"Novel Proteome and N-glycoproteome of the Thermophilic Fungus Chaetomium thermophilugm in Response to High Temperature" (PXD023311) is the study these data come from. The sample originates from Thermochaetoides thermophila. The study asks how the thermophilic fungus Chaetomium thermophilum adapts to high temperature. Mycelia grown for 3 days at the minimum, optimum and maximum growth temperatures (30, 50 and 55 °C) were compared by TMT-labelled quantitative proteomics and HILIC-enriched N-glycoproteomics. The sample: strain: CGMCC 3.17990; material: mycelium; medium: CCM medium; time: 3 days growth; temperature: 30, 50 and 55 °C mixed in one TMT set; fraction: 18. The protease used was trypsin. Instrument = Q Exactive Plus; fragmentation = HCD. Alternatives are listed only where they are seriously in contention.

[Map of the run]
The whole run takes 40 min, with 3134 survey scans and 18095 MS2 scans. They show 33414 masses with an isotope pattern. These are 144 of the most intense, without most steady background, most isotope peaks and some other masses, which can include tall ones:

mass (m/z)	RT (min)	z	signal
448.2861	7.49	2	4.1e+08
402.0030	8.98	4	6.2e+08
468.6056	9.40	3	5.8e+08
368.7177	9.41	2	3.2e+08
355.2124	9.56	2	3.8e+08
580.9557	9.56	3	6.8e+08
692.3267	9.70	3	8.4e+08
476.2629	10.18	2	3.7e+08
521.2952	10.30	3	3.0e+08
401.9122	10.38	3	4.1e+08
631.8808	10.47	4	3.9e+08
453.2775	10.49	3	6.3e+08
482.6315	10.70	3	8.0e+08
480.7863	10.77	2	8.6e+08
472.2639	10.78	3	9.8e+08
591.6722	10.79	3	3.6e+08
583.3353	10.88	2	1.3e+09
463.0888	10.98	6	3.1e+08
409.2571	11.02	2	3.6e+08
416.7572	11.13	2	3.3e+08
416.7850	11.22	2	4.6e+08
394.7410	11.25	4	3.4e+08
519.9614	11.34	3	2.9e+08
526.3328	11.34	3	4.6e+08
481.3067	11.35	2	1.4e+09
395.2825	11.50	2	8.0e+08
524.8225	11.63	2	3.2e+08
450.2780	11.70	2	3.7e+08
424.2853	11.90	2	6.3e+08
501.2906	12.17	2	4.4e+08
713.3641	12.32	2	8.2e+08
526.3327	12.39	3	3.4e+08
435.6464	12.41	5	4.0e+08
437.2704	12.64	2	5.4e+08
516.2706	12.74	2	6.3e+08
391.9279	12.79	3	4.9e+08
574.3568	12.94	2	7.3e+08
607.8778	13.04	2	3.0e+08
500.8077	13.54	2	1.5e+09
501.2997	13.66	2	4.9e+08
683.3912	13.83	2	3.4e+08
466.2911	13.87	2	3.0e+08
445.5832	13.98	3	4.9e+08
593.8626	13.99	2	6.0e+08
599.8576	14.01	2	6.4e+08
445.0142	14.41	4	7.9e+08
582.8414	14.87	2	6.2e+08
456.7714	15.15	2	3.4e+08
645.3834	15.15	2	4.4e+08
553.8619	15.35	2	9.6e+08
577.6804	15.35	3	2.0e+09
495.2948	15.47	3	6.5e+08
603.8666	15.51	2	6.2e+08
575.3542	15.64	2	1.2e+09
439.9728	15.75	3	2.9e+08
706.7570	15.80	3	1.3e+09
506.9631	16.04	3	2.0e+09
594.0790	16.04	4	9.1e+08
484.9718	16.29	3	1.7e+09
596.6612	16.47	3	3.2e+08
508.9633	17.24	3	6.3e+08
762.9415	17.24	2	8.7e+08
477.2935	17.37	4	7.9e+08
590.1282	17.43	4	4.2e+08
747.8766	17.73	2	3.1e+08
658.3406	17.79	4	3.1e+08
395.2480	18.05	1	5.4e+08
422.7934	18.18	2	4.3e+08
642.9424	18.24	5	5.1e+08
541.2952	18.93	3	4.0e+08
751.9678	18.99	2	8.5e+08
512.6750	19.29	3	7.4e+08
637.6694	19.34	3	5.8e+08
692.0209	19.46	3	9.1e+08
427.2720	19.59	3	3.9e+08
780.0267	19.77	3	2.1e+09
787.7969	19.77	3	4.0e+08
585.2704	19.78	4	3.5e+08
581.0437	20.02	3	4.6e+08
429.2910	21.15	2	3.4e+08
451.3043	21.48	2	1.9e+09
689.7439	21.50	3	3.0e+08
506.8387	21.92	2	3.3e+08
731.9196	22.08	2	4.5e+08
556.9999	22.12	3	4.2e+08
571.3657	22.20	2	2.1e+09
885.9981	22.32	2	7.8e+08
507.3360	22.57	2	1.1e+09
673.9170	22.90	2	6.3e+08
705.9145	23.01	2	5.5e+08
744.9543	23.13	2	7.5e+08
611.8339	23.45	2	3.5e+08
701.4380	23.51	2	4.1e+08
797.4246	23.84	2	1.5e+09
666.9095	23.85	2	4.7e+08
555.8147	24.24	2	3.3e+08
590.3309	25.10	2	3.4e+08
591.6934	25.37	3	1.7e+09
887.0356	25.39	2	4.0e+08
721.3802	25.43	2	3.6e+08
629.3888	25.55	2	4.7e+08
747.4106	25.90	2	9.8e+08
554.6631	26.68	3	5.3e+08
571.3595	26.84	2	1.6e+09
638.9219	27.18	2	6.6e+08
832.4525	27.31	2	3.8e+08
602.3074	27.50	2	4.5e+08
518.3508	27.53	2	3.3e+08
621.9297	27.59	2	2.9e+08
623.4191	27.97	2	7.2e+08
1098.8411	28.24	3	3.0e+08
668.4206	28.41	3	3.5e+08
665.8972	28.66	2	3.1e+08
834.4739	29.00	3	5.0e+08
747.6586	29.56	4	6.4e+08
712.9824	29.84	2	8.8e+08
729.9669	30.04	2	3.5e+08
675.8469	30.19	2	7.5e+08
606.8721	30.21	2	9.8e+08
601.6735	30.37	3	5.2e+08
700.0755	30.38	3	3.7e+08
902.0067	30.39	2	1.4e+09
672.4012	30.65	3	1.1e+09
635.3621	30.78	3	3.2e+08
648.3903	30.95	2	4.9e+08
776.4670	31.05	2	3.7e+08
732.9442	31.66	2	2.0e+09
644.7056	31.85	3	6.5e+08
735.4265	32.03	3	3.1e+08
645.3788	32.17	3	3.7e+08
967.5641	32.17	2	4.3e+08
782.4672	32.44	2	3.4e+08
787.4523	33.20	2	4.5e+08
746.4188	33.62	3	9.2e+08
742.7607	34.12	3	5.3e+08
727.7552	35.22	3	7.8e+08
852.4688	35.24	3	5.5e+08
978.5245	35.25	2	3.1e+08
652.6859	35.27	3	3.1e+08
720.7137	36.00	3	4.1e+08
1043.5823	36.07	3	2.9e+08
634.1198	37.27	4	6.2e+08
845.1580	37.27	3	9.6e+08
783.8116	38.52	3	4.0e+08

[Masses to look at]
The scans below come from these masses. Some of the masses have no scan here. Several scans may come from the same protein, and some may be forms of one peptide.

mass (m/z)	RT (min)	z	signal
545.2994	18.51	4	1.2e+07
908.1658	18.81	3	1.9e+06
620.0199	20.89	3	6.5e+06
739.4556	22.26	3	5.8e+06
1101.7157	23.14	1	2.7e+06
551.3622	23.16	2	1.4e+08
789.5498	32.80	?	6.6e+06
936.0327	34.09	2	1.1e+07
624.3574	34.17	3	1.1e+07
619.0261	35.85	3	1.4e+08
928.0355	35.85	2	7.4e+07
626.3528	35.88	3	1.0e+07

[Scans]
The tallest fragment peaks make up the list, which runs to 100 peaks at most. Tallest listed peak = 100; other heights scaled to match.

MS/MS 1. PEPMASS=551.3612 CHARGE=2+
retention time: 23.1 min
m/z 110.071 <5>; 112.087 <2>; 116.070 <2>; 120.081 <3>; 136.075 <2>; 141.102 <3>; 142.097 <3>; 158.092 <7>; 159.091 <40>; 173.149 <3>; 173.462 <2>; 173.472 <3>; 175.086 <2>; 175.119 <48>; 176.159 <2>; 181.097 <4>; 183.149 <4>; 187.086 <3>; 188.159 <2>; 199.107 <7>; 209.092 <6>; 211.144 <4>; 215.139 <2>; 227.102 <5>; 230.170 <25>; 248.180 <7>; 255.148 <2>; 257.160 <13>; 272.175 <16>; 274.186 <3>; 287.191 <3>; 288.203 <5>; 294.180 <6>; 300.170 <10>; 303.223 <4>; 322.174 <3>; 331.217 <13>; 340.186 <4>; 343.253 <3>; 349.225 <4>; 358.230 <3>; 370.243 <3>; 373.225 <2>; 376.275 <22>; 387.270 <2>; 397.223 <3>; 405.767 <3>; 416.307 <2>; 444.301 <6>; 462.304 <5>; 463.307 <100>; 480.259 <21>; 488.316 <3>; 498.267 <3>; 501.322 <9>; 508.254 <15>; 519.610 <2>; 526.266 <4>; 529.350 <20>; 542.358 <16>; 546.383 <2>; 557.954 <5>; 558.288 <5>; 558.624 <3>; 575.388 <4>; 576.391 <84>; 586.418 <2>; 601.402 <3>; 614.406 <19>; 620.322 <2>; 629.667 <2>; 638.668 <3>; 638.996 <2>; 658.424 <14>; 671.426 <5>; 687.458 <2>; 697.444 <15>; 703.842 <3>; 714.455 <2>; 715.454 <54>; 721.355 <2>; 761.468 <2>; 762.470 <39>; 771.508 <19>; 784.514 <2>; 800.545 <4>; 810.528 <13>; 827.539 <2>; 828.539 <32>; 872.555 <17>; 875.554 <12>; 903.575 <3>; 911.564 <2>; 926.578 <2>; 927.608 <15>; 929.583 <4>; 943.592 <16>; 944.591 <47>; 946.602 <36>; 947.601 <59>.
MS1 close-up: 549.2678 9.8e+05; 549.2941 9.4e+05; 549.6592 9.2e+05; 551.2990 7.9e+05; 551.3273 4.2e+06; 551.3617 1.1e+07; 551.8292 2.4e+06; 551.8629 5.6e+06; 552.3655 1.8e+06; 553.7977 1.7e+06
First choice: [TMT6plex]-TLGLTIVR
Match probability: 99%
Alternative assignments: -
Source protein: Sm protein B (CTHT_0072980, G0SHQ3, Chaetomium thermophilum)
Peak identities:
imm R-NH3	112.087
y1-NH3	158.092
y1	175.119
whole tag	230.170
y2-NH3	257.160
y2	274.186
a1	303.223
b1	331.217
y3-NH3	370.243
y3	387.270
a2	416.307
b2	444.301
y4	488.316
b3	501.322
p-H2O^2	542.358
y5	601.402
b4	614.406
y6	658.424
a5	687.458
b5-H2O	697.444
b5	715.454
y7	771.508
a6	800.545
b6-H2O	810.528
b6	828.539
b7	927.608

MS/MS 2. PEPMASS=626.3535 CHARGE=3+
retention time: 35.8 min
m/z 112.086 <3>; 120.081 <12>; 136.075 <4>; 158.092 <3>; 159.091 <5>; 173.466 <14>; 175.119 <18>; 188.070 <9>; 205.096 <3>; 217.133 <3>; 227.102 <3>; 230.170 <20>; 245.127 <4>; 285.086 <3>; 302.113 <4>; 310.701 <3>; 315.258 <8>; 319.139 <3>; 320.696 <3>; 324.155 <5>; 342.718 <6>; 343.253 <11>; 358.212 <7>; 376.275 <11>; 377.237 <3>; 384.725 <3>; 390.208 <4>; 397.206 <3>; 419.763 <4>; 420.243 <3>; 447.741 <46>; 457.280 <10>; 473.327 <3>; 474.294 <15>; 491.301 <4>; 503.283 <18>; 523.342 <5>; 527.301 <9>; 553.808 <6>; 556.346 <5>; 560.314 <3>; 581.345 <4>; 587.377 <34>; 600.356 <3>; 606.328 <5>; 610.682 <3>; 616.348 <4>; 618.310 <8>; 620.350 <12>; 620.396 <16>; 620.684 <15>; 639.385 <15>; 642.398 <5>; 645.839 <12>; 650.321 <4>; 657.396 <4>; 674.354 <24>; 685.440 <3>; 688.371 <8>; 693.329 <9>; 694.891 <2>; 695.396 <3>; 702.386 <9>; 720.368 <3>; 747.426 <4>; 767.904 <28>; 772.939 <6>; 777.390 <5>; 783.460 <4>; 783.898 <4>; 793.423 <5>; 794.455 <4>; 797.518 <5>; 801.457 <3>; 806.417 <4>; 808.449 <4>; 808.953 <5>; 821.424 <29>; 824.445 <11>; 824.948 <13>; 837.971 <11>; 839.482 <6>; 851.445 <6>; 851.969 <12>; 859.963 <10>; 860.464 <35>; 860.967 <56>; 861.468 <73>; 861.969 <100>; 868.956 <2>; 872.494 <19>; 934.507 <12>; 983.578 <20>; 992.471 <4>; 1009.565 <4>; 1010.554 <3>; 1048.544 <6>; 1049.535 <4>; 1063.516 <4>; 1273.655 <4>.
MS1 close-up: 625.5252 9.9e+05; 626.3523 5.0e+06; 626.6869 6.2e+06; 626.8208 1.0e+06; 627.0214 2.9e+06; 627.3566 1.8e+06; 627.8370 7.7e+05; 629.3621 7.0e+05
First choice: [TMT6plex]-IMLPLADALGAAVGASR with a sodium ion in place of a proton (+21.982 Da) (unlocalised)
Match probability: 90%
Alternative assignments: -
Source protein: Probable electron transfer flavoprotein subunit alpha (CTHT_0034170, G0S648, Chaetomium thermophilum)
Peak identities:
imm R-NH3	112.086
y1-NH3	158.092
y1	175.119
whole tag	230.170
y2-NH3	245.127
a1	315.258
b1	343.253
y4	390.208
b2	474.294
y6	560.314
b3	587.377
p-H2O^3	620.350
p-NH3^3	620.684
y14^2	645.839
y8	688.371
y15^2	702.386
y16^2	767.904
b5	797.518
y9	801.457
y10	872.494
y11-NH3	992.471
y12-NH3	1063.516
y14-NH3	1273.655

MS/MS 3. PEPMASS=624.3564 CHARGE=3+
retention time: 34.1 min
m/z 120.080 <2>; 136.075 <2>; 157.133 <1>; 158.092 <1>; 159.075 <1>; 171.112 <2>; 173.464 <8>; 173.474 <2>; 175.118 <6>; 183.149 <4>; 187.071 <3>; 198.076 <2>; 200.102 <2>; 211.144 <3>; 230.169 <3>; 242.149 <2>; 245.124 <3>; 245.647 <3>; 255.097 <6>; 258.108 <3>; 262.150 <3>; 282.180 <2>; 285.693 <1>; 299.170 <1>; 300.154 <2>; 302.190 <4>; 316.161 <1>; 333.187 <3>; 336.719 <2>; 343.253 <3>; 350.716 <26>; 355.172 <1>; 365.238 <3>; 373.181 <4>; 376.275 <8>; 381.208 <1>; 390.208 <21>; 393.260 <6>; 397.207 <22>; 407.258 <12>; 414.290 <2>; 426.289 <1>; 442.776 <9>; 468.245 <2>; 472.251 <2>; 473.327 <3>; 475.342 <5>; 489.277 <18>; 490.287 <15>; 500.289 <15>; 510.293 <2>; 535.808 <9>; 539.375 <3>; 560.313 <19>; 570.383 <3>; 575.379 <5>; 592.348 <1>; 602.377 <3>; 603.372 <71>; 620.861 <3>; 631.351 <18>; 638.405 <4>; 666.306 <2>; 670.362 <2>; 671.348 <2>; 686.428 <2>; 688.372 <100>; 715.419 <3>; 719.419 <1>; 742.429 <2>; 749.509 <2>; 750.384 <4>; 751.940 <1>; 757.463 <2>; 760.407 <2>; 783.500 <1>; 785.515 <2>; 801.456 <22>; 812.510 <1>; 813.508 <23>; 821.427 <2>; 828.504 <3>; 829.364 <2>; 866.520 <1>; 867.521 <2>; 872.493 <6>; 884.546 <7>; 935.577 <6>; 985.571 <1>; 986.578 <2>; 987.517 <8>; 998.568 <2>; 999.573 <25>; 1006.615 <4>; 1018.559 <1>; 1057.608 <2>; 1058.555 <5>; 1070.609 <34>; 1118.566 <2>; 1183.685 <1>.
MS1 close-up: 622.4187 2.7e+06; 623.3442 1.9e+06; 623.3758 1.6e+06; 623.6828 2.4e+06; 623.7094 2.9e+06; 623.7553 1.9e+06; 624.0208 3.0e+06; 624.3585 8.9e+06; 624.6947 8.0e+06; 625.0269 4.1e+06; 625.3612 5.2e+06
Compared with scan 2, the neutral mass is about 5.99 Da lighter. Recurring here: scan 2's b1, y1, y4, y6, y8, y9 and y10.
First choice: [TMT6plex]-IM[Oxidation]LPLADALGAAVGASR
Match probability: 99%
Alternative assignments: -
Source protein: Probable electron transfer flavoprotein subunit alpha (CTHT_0034170, G0S648, Chaetomium thermophilum)
Peak identities:
y1-NH3	158.092
internal AS	159.075
internal LG	171.112
y1	175.118
internal LP-CO	183.149
internal AD	187.071
internal GAA	200.102
internal LP	211.144
whole tag	230.169
internal ALG	242.149
y2-NH3	245.124
internal ADA	258.108
y2	262.150
internal PLA	282.180
internal GAAV	299.170
internal LAD	300.154
y3-NH3	316.161
y3	333.187
b1	343.253
y4-NH3	373.181
y4	390.208
internal PLAD	397.207
b2-CH4SO	426.289
internal PLADA	468.245
y5-NH3	472.251
y5	489.277
b2	490.287
b3-CH4SO	539.375
y6	560.313
a3	575.379
b3	603.372
y7	631.351
y8-H2O	670.362
y8-NH3	671.348
y8	688.372
b5-CH4SO	749.509
a5	785.515
y9	801.456
b5	813.508
y10	872.493
b6	884.546
b7-CH4SO	935.577
y11	987.517
b7	999.573
b8-CH4SO	1006.615
y12	1058.555
b8	1070.609
b9	1183.685

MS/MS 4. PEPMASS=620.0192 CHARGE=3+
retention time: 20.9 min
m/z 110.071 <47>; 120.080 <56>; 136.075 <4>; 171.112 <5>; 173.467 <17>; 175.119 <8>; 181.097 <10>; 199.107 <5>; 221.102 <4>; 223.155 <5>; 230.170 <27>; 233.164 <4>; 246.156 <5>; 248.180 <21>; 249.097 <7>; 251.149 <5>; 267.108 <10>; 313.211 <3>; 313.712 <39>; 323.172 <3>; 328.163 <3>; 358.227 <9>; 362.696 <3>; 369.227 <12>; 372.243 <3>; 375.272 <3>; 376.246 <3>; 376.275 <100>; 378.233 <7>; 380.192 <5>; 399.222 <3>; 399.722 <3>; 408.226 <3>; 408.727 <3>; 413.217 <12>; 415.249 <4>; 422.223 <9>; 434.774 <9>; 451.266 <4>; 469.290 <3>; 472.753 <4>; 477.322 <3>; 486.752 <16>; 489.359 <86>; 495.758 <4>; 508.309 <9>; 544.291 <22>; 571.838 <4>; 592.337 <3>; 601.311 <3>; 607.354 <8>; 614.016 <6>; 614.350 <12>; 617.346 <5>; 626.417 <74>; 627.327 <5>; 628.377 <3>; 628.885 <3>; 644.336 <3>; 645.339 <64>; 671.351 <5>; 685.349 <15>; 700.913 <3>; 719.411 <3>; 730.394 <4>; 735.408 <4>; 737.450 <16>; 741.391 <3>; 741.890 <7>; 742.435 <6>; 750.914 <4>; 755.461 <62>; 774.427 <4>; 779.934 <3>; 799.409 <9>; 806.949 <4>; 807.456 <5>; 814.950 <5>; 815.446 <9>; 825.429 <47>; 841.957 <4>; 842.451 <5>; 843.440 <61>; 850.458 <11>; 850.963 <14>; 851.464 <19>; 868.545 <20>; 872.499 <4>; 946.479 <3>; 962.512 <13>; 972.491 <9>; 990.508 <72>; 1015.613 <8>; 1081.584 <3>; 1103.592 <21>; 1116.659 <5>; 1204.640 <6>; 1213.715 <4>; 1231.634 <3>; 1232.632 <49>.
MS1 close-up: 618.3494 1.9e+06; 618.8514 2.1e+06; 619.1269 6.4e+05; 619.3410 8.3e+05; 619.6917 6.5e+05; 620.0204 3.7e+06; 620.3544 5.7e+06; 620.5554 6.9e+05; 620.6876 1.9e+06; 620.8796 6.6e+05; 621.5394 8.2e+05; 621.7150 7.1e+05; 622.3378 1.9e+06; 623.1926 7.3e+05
First choice: [TMT6plex]-QGETPTFIEHIK[TMT6plex]
Match probability: 99%
Alternative assignments: -
Source protein: DUF218 domain-containing protein (CTHT_0066890, G0SGM7, Chaetomium thermophilum)
Peak identities:
imm H	110.071
imm F	120.080
internal TP-CO	171.112
internal TP-H2O	181.097
internal TP	199.107
internal HI-CO	223.155
whole tag	230.170
internal EH-H2O	249.097
internal HI	251.149
internal EH	267.108
y3^2	313.712
b1	358.227
y4-H2O^2	369.227
y1	376.275
y4^2	378.233
internal IEH	380.192
b2	415.249
y5^2	434.774
y2	489.359
y6^2	508.309
b3	544.291
y8^2	607.354
p-H2O^3	614.016
p-H2O^3 13C	614.350
a4	617.346
y3	626.417
b4-H2O	627.327
b4	645.339
b10^2	685.349
y4-H2O	737.450
b11^2	741.890
y11^2	750.914
y4	755.461
a6	815.446
b6-H2O	825.429
b6	843.440
y5	868.545
a7	962.512
b7-H2O	972.491
b7	990.508
y6	1015.613
b8	1103.592
y7	1116.659
a9	1204.640
y8	1213.715
b9	1232.632

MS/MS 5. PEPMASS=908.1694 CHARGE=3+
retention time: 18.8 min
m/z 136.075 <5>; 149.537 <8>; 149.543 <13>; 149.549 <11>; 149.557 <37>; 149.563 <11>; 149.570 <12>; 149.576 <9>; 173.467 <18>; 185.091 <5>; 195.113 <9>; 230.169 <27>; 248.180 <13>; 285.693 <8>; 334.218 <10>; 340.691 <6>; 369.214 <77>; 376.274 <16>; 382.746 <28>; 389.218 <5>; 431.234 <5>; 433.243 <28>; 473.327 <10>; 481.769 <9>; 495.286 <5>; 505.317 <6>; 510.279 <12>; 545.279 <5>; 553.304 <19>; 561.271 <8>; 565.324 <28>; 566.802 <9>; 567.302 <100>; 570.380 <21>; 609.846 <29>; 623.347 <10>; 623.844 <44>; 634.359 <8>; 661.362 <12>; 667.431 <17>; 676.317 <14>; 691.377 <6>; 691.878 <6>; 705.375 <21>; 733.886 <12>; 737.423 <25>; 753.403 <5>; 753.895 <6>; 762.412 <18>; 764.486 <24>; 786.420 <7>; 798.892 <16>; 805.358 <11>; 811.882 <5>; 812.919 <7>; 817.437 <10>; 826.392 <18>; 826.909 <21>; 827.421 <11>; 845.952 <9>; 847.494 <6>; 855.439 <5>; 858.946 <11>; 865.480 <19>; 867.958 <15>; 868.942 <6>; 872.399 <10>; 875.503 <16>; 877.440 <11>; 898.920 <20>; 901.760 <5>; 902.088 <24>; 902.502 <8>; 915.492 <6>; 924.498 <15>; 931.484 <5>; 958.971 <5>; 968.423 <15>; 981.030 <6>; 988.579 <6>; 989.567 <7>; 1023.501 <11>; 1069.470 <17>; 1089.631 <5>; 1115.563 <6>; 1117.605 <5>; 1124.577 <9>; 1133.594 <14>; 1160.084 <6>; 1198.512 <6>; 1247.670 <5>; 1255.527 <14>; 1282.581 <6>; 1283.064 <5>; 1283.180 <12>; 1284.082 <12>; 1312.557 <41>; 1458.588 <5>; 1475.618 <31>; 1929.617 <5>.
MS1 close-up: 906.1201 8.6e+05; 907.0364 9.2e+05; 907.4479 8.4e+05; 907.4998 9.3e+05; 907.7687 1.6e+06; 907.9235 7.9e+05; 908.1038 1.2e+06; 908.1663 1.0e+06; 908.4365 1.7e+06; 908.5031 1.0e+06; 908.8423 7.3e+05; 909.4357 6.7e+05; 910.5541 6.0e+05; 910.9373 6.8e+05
First choice: [TMT6plex]-MQAK[TMT6plex]PN[Deamidated]SSTTQTLIQEEK[TMT6plex]
Match probability: 75%
Alternative assignments: [TMT6plex]-MQ[Deamidated]AK[TMT6plex]PNSSTTQTLIQEEK[TMT6plex] (confidence 10%)
The peaks do not settle the modification site.
Source protein: Sm protein B (CTHT_0072980, G0SHQ3, Chaetomium thermophilum)
Peak identities, assuming the first:
whole tag	230.169
y1	376.274
y2	505.317
b6^2	565.324
y3	634.359
b10^2	753.403
y4	762.412
b11^2	817.437
b12-H2O^2	858.946
b12^2	867.958
y5	875.503
b13-H2O^2	915.492
b13^2	924.498
b14^2	981.030
y6	988.579
y7	1089.631
y16^2	1117.605

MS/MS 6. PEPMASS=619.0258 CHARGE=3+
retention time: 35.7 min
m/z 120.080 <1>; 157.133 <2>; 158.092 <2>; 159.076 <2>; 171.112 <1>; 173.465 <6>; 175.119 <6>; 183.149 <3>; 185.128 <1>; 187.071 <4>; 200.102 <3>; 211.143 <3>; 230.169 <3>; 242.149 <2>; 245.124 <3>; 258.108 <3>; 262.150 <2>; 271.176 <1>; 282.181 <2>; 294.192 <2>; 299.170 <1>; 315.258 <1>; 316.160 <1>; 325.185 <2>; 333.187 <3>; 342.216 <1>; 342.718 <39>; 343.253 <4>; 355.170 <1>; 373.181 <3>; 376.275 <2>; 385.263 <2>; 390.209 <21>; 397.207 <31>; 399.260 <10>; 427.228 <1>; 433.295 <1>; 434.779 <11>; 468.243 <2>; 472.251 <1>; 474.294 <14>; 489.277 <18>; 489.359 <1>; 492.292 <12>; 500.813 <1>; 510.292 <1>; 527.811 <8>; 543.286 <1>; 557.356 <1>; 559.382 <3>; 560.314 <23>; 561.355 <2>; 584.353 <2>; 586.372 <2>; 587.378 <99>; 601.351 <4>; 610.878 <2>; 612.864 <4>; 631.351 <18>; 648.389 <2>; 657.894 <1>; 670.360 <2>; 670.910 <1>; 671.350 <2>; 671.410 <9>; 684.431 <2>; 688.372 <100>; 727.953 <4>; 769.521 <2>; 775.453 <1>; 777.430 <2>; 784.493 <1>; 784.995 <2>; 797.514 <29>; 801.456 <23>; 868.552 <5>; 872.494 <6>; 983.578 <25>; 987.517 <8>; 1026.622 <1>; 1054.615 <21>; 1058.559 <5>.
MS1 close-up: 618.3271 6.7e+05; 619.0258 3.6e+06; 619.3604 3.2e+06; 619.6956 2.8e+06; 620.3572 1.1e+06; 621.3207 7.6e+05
Against scan 3, this peptide measures about 15.99 Da lighter. The peaks in common include scan 3's y5, y6, y7, y8, y9, y10, y11 and y12. Shifted by that mass: that scan's b2 to 474.294, b3 to 587.378, b5 to 797.514, b6 to 868.552, b7 to 983.578.
First choice: [TMT6plex]-IMLPLADALGAAVGASR
Match probability: 99%
Alternative assignments: -
Source protein: Probable electron transfer flavoprotein subunit alpha (CTHT_0034170, G0S648, Chaetomium thermophilum)
Peak identities:
internal LA-CO	157.133
y1-NH3	158.092
internal AS	159.076
internal LG	171.112
y1	175.119
internal LP-CO	183.149
internal LA	185.128
internal AD	187.071
internal GAA	200.102
internal LP	211.143
whole tag	230.169
internal ALG	242.149
y2-NH3	245.124
internal ADA	258.108
y2	262.150
internal PLA	282.181
internal GAAV	299.170
a1	315.258
y3-NH3	316.160
y3	333.187
b1	343.253
y4-NH3	373.181
y4	390.209
internal PLAD	397.207
internal PLADA	468.243
y5-NH3	472.251
b2	474.294
y5	489.277
y6-NH3	543.286
a3	559.382
y6	560.314
b3	587.378
y7	631.351
y8-H2O	670.360
y8-NH3	671.350
b4	684.431
y8	688.372
a5	769.521
b5	797.514
y9	801.456
b6	868.552
y10	872.494
b7	983.578
y11	987.517
a8	1026.622
b8	1054.615
y12	1058.559

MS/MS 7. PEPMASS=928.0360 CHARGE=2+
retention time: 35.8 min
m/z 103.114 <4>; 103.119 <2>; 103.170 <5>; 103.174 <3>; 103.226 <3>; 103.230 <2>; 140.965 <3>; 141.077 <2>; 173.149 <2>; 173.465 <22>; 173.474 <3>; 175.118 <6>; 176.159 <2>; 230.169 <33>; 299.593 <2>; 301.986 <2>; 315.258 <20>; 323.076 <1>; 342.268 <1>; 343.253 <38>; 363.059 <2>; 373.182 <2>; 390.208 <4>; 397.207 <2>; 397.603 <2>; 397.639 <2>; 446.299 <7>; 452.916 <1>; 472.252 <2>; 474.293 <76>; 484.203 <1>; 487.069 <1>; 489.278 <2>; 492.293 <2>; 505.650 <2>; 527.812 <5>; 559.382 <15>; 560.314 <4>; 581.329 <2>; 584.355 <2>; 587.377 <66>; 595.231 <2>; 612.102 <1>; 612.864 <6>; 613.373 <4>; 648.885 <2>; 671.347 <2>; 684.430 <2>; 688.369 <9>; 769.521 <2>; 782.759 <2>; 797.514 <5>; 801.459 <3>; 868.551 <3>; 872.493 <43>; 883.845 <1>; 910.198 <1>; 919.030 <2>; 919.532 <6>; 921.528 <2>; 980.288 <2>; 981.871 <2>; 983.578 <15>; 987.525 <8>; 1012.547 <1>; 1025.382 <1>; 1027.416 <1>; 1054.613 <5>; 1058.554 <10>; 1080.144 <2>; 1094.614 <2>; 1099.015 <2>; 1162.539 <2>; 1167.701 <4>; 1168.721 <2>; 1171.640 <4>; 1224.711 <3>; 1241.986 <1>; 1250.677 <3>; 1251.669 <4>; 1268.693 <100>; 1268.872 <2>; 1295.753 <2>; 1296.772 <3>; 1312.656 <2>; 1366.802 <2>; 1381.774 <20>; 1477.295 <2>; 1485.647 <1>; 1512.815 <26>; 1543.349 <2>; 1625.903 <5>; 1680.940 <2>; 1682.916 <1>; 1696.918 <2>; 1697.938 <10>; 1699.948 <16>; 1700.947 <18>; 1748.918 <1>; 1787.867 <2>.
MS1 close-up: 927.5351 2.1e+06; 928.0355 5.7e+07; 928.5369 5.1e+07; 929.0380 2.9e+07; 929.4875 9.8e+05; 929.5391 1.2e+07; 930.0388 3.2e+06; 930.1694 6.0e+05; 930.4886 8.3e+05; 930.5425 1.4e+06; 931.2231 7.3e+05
The same neutral mass as scan 6, in a different charge state and at about the same time. Recurring here: that scan's y4, y5, y6, y8, y9, y10, y11 and y12.
First choice: [TMT6plex]-IMLPLADALGAAVGASR
Match probability: 99%
Alternative assignments: -
Source protein: Probable electron transfer flavoprotein subunit alpha (CTHT_0034170, G0S648, Chaetomium thermophilum)
Peak identities:
y1	175.118
whole tag	230.169
a1	315.258
b1	343.253
y4-NH3	373.182
y4	390.208
internal PLAD	397.207
a2	446.299
y5-NH3	472.252
b2	474.293
y5	489.278
a3	559.382
y6	560.314
internal PLADAL	581.329
b3	587.377
y8-NH3	671.347
b4	684.430
y8	688.369
a5	769.521
b5	797.514
y9	801.459
b6	868.551
y10	872.493
p-H2O^2	919.030
b7	983.578
y11	987.525
b8	1054.613
y12	1058.554
b9	1167.701
y13	1171.640
b10	1224.711
y14-H2O	1250.677
y14-NH3	1251.669
y14	1268.693
b11	1295.753
b12	1366.802
y15	1381.774
y16	1512.815
b16	1680.940

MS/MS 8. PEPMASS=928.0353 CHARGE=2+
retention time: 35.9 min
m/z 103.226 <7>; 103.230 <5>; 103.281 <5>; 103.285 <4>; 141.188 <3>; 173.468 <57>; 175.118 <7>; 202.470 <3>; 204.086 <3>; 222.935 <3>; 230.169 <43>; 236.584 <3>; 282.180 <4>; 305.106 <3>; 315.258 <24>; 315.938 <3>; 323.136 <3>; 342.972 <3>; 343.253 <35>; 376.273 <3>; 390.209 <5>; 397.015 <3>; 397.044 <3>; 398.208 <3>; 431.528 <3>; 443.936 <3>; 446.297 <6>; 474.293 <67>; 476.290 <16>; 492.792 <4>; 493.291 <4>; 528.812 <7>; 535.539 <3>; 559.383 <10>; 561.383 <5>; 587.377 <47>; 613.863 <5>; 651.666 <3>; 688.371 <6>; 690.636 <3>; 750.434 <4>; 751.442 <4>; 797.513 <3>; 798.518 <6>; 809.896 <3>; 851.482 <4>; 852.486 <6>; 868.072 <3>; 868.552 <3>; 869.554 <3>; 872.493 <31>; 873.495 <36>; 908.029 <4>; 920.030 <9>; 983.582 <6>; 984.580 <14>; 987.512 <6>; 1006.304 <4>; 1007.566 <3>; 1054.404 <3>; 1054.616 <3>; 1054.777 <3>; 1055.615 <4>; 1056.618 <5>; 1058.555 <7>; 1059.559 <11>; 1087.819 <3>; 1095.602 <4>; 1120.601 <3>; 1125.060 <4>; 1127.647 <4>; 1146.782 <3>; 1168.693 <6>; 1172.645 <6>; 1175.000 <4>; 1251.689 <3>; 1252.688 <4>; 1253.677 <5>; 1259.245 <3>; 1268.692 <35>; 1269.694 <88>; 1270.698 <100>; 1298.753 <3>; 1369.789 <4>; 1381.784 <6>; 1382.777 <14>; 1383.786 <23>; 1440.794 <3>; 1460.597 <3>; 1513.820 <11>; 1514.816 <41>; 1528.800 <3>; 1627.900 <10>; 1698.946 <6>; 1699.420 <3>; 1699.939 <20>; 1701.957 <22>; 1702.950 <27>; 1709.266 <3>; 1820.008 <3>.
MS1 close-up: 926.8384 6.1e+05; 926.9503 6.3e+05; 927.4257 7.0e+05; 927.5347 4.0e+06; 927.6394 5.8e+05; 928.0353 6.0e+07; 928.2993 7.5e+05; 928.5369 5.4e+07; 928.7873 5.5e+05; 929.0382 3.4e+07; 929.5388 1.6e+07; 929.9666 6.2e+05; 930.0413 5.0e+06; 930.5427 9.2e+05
Same neutral mass as scan 6, in a different charge state and at about the same time. Recurring here: scan 6's b7, b8, y1, y4, y8, y10, y11 and y12.
First choice: [TMT6plex]-IMLPLADALGAAVGASR
Match probability: 99%
Alternative assignments: -
Source protein: Probable electron transfer flavoprotein subunit alpha (CTHT_0034170, G0S648, Chaetomium thermophilum)
Peak identities:
y1	175.118
whole tag	230.169
internal PLA	282.180
a1	315.258
b1	343.253
y4	390.209
a2	446.297
b2	474.293
a3	559.383
b3	587.377
y8	688.371
b5	797.513
b6	868.552
b6 13C	869.554
y10	872.493
b7	983.582
y11	987.512
b8	1054.616
b8 13C	1055.615
b8 13C2	1056.618
y12	1058.555
y14	1268.692
y15	1381.784

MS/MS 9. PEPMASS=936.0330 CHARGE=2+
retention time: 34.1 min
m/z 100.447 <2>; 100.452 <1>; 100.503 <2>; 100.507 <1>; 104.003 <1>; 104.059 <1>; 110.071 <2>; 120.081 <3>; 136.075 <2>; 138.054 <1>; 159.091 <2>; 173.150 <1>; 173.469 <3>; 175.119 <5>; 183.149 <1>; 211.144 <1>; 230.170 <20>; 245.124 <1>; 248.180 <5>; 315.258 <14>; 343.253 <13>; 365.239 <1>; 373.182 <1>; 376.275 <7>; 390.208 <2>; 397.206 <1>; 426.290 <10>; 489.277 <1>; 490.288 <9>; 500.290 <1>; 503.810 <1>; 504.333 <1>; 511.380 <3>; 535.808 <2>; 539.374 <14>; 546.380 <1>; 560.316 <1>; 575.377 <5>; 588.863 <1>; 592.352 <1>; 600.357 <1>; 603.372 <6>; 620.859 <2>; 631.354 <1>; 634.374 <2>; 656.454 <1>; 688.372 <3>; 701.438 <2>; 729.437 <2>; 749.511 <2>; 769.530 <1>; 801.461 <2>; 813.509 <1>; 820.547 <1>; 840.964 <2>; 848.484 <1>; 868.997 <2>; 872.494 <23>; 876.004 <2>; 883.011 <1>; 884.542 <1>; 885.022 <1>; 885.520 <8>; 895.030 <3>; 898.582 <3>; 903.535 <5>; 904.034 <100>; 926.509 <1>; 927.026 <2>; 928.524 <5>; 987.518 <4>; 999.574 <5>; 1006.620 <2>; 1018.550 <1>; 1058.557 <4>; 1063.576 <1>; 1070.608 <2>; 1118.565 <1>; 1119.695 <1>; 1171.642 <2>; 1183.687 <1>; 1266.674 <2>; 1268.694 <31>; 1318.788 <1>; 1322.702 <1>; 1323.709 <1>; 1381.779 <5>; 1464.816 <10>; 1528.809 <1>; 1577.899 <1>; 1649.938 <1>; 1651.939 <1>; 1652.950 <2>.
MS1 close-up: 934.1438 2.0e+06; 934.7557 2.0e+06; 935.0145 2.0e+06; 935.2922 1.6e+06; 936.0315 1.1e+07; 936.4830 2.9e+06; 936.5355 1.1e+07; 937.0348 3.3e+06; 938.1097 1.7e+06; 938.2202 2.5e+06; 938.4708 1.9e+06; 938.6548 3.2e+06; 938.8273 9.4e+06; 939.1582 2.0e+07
The same neutral mass as scan 3, in a different charge state and at about the same time. Recurring here: scan 3's y5, y6, y7, y8, y9, y10, y11 and y12.
First choice: [TMT6plex]-IM[Oxidation]LPLADALGAAVGASR
Match probability: 99%
Alternative assignments: -
Source protein: Probable electron transfer flavoprotein subunit alpha (CTHT_0034170, G0S648, Chaetomium thermophilum)
Peak identities:
y1	175.119
whole tag	230.170
y2-NH3	245.124
a1	315.258
b1	343.253
y4-NH3	373.182
y4	390.208
internal PLAD	397.206
b2-CH4SO	426.290
y5	489.277
b2	490.288
b3-CH4SO	539.374
y6	560.316
a3	575.377
b3	603.372
y7	631.354
y8	688.372
b5-CH4SO	749.511
y9	801.461
b5	813.509
b6-CH4SO	820.547
y10	872.494
b6	884.542
p-CH4SO^2	904.034
p-H2O^2	927.026
y11	987.518
b7	999.574
y12	1058.557
b8	1070.608
b9-CH4SO	1119.695
y13	1171.642
b9	1183.687
y14	1268.694
b12-CH4SO	1318.788
y15	1381.779
y16-CH4SO	1464.816
y16	1528.809

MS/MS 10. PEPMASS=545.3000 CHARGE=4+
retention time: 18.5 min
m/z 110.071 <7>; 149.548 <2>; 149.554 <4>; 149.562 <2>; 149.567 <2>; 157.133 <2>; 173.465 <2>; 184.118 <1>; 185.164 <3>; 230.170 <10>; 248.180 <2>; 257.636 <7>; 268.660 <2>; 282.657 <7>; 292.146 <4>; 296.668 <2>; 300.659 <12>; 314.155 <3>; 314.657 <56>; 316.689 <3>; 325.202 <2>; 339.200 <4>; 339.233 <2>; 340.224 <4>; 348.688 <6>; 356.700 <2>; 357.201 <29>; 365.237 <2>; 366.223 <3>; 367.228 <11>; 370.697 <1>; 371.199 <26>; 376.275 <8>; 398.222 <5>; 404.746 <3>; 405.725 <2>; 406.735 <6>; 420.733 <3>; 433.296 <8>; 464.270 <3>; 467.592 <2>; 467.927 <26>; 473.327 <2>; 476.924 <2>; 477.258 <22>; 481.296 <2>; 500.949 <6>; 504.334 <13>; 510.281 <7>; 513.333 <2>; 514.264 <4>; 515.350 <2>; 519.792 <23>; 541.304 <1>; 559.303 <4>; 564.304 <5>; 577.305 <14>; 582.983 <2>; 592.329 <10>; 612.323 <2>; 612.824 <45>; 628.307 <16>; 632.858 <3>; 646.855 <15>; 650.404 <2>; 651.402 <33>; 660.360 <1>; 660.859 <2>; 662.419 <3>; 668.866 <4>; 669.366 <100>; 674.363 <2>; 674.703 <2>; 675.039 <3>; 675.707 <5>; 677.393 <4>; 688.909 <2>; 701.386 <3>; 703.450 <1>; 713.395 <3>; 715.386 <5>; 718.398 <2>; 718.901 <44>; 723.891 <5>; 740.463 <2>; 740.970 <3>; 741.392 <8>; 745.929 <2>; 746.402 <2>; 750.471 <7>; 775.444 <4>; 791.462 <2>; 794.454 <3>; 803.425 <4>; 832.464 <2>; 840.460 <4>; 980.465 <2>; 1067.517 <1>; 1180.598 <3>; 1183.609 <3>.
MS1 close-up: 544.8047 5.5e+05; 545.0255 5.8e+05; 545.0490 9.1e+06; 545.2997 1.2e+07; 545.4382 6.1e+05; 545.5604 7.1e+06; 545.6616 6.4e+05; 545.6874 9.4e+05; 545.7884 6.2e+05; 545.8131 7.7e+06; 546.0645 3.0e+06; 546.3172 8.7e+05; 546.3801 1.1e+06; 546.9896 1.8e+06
First choice: [TMT6plex]-HM[Oxidation]NLVLADTEEFRK[TMT6plex] isolated at M+1
Match probability: 99%
Alternative assignments: -
Source protein: Sm protein B (CTHT_0072980, G0SHQ3, Chaetomium thermophilum)
Peak identities:
imm H	110.071
b1^2	184.118
whole tag	230.170
b2^2	257.636
b3^2	314.657
a1	339.233
y3^2	340.224
b1	367.228
b4^2	371.199
y1	376.275
y4^2	404.746
b5^2	420.733
b2	514.264
y2-NH3	515.350
y6^2	519.792
b3-CH4SO	564.304
y7^2	577.305
b9-NH3^2	612.323
y8^2	612.824
b3	628.307
y9-H2O^2	660.360
y9-H2O^2 13C	660.859
y3-NH3	662.419
y9^2	669.366
b4-CH4SO	677.393
a4	713.395
y10^2	718.901
b4	741.392
y11^2	775.444
y4-NH3	791.462
y12^2	832.464
b5	840.460

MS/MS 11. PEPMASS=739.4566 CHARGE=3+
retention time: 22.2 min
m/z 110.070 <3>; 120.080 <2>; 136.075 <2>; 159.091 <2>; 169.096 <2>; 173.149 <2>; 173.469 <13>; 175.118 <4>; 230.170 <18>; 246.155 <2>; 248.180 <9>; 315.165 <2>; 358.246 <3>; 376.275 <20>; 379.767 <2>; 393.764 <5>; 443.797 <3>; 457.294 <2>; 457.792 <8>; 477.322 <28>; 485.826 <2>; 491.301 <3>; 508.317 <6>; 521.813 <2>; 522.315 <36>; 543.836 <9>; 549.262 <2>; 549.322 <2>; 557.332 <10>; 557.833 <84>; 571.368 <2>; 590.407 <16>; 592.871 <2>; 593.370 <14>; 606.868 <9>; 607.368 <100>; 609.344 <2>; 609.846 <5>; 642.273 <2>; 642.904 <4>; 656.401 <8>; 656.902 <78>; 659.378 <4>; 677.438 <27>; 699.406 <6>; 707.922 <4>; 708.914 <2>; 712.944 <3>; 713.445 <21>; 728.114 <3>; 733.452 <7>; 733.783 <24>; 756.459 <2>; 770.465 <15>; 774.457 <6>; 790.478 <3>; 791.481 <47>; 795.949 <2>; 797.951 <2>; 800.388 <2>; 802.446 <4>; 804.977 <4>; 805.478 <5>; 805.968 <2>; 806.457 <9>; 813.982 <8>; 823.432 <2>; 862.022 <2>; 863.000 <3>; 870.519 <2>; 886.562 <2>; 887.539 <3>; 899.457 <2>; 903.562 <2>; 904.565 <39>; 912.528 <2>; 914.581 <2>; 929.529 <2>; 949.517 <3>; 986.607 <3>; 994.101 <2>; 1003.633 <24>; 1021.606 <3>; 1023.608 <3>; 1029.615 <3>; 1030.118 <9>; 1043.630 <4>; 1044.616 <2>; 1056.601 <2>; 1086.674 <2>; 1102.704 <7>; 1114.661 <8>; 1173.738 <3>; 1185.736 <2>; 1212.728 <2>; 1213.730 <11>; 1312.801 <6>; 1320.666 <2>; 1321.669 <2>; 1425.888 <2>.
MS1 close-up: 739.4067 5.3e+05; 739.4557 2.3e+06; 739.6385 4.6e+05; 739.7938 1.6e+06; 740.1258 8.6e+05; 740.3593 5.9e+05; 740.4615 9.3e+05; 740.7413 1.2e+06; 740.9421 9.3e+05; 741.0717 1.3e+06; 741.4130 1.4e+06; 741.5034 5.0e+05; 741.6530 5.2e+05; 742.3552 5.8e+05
First choice: [TMT6plex]-K[TMT6plex]QAQEAVVLNSLTK[TMT6plex]
Match probability: 99%
Alternative assignments: -
Source protein: Large ribosomal subunit protein mL49 (CTHT_0020060, G0S384, Chaetomium thermophilum)
Peak identities:
whole tag	230.170
internal LNS	315.165
b2^2	358.246
y1	376.275
b3^2	393.764
b4^2	457.792
y2	477.322
b5^2	522.315
b6-NH3^2	549.322
b6^2	557.833
y3	590.407
b7^2	607.368
b8^2	656.902
y4	677.438
b9^2	713.445
p-H2O^3	733.452
p-NH3^3	733.783
b10^2	770.465
y5-NH3	774.457
y5	791.481
b11-H2O^2	804.977
b11-H2O^2 13C	805.478
b11^2	813.982
b12^2	870.519
y6-H2O	886.562
y6-NH3	887.539
y6	904.565
b13-NH3^2	912.528
b4	914.581
y7-NH3	986.607
y7	1003.633
b5	1043.630
y8	1102.704
b6	1114.661
y9	1173.738
a7	1185.736
b7	1213.730
b8	1312.801
b9	1425.888

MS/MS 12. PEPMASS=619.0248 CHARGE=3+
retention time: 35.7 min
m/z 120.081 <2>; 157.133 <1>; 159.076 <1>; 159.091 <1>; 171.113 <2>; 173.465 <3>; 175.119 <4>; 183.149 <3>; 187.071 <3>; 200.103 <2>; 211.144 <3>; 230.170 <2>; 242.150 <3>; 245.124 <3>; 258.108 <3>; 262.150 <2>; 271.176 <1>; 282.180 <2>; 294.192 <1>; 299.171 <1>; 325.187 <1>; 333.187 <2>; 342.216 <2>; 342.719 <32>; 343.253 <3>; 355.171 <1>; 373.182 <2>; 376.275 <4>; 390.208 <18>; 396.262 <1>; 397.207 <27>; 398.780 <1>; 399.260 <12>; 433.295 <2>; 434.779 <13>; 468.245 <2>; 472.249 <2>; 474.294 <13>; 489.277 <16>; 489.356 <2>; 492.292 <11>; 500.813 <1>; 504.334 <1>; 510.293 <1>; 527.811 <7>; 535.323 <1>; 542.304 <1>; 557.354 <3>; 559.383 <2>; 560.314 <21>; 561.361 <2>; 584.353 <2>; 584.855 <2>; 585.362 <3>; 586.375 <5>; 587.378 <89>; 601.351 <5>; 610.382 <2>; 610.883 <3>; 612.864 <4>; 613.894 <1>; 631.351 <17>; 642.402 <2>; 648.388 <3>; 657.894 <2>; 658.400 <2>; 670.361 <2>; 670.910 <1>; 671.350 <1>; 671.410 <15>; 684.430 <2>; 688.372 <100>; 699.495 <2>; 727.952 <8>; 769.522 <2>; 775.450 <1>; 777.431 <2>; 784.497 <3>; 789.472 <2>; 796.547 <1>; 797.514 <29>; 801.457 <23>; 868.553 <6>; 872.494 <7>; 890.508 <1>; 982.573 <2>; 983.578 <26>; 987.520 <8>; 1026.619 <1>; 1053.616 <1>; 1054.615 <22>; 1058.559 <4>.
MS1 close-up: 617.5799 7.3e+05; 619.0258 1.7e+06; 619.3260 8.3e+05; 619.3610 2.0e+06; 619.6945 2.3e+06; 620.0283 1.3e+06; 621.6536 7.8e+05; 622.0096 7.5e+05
Same precursor as scan 6 and at about the same time. Recurring here: that scan's y5, y6, y7, y8, y9, y10, y11 and y12.
First choice: [TMT6plex]-IMLPLADALGAAVGASR
Match probability: 99%
Alternative assignments: -
Source protein: Probable electron transfer flavoprotein subunit alpha (CTHT_0034170, G0S648, Chaetomium thermophilum)
Peak identities:
internal AS	159.076
internal LG	171.113
y1	175.119
internal LP-CO	183.149
internal AD	187.071
internal GAA	200.103
internal LP	211.144
whole tag	230.170
internal ALG	242.150
y2-NH3	245.124
internal ADA	258.108
y2	262.150
internal PLA	282.180
internal GAAV	299.171
y3	333.187
b1	343.253
y4-NH3	373.182
y4	390.208
internal PLAD	397.207
internal PLADA	468.245
y5-NH3	472.249
b2	474.294
y5	489.277
y6-H2O	542.304
a3	559.383
y6	560.314
b3	587.378
y7	631.351
y8-H2O	670.361
y8-NH3	671.350
b4	684.430
y8	688.372
a5	769.522
b5	797.514
y9	801.457
b6	868.553
y10	872.494
b7	983.578
y11	987.520
a8	1026.619
b8	1054.615
y12	1058.559

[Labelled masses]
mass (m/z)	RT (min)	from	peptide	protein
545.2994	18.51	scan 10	[TMT6plex]-HM[Oxidation]NLVLADTEEFRK[TMT6plex] isolated at M+1	Sm protein B (G0SHQ3)
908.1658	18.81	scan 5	[TMT6plex]-MQAK[TMT6plex]PN[Deamidated]SSTTQTLIQEEK[TMT6plex] (site uncertain)	Sm protein B (G0SHQ3)
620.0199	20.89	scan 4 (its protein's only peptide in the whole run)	[TMT6plex]-QGETPTFIEHIK[TMT6plex]	DUF218 domain-containing protein (G0SGM7) (rests on one peptide)
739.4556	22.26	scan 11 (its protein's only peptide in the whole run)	[TMT6plex]-K[TMT6plex]QAQEAVVLNSLTK[TMT6plex]	Large ribosomal subunit protein mL49 (G0S384) (rests on one peptide)
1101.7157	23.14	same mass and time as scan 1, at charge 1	[TMT6plex]-TLGLTIVR	Sm protein B (G0SHQ3)
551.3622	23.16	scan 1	[TMT6plex]-TLGLTIVR	Sm protein B (G0SHQ3)
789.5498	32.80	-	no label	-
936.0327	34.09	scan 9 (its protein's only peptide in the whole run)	[TMT6plex]-IM[Oxidation]LPLADALGAAVGASR	Probable electron transfer flavoprotein subunit alpha (G0S648) (rests on one peptide)
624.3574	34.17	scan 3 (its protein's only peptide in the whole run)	[TMT6plex]-IM[Oxidation]LPLADALGAAVGASR	Probable electron transfer flavoprotein subunit alpha (G0S648) (rests on one peptide)
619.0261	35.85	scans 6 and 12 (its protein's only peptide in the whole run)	[TMT6plex]-IMLPLADALGAAVGASR	Probable electron transfer flavoprotein subunit alpha (G0S648) (rests on one peptide)
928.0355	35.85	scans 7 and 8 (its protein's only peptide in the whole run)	[TMT6plex]-IMLPLADALGAAVGASR	Probable electron transfer flavoprotein subunit alpha (G0S648) (rests on one peptide)
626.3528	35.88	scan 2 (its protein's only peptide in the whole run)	[TMT6plex]-IMLPLADALGAAVGASR, carrying a sodium ion in place of a proton (+21.982 Da) at an undetermined site	Probable electron transfer flavoprotein subunit alpha (G0S648) (rests on one peptide)

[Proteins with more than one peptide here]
- Scans 1, 5 and 10: 3 peptides of Sm protein B (CTHT_0072980, G0SHQ3, Chaetomium thermophilum). These scans cover residues 39-52, 56-73 and 75-82 of its 211 residues.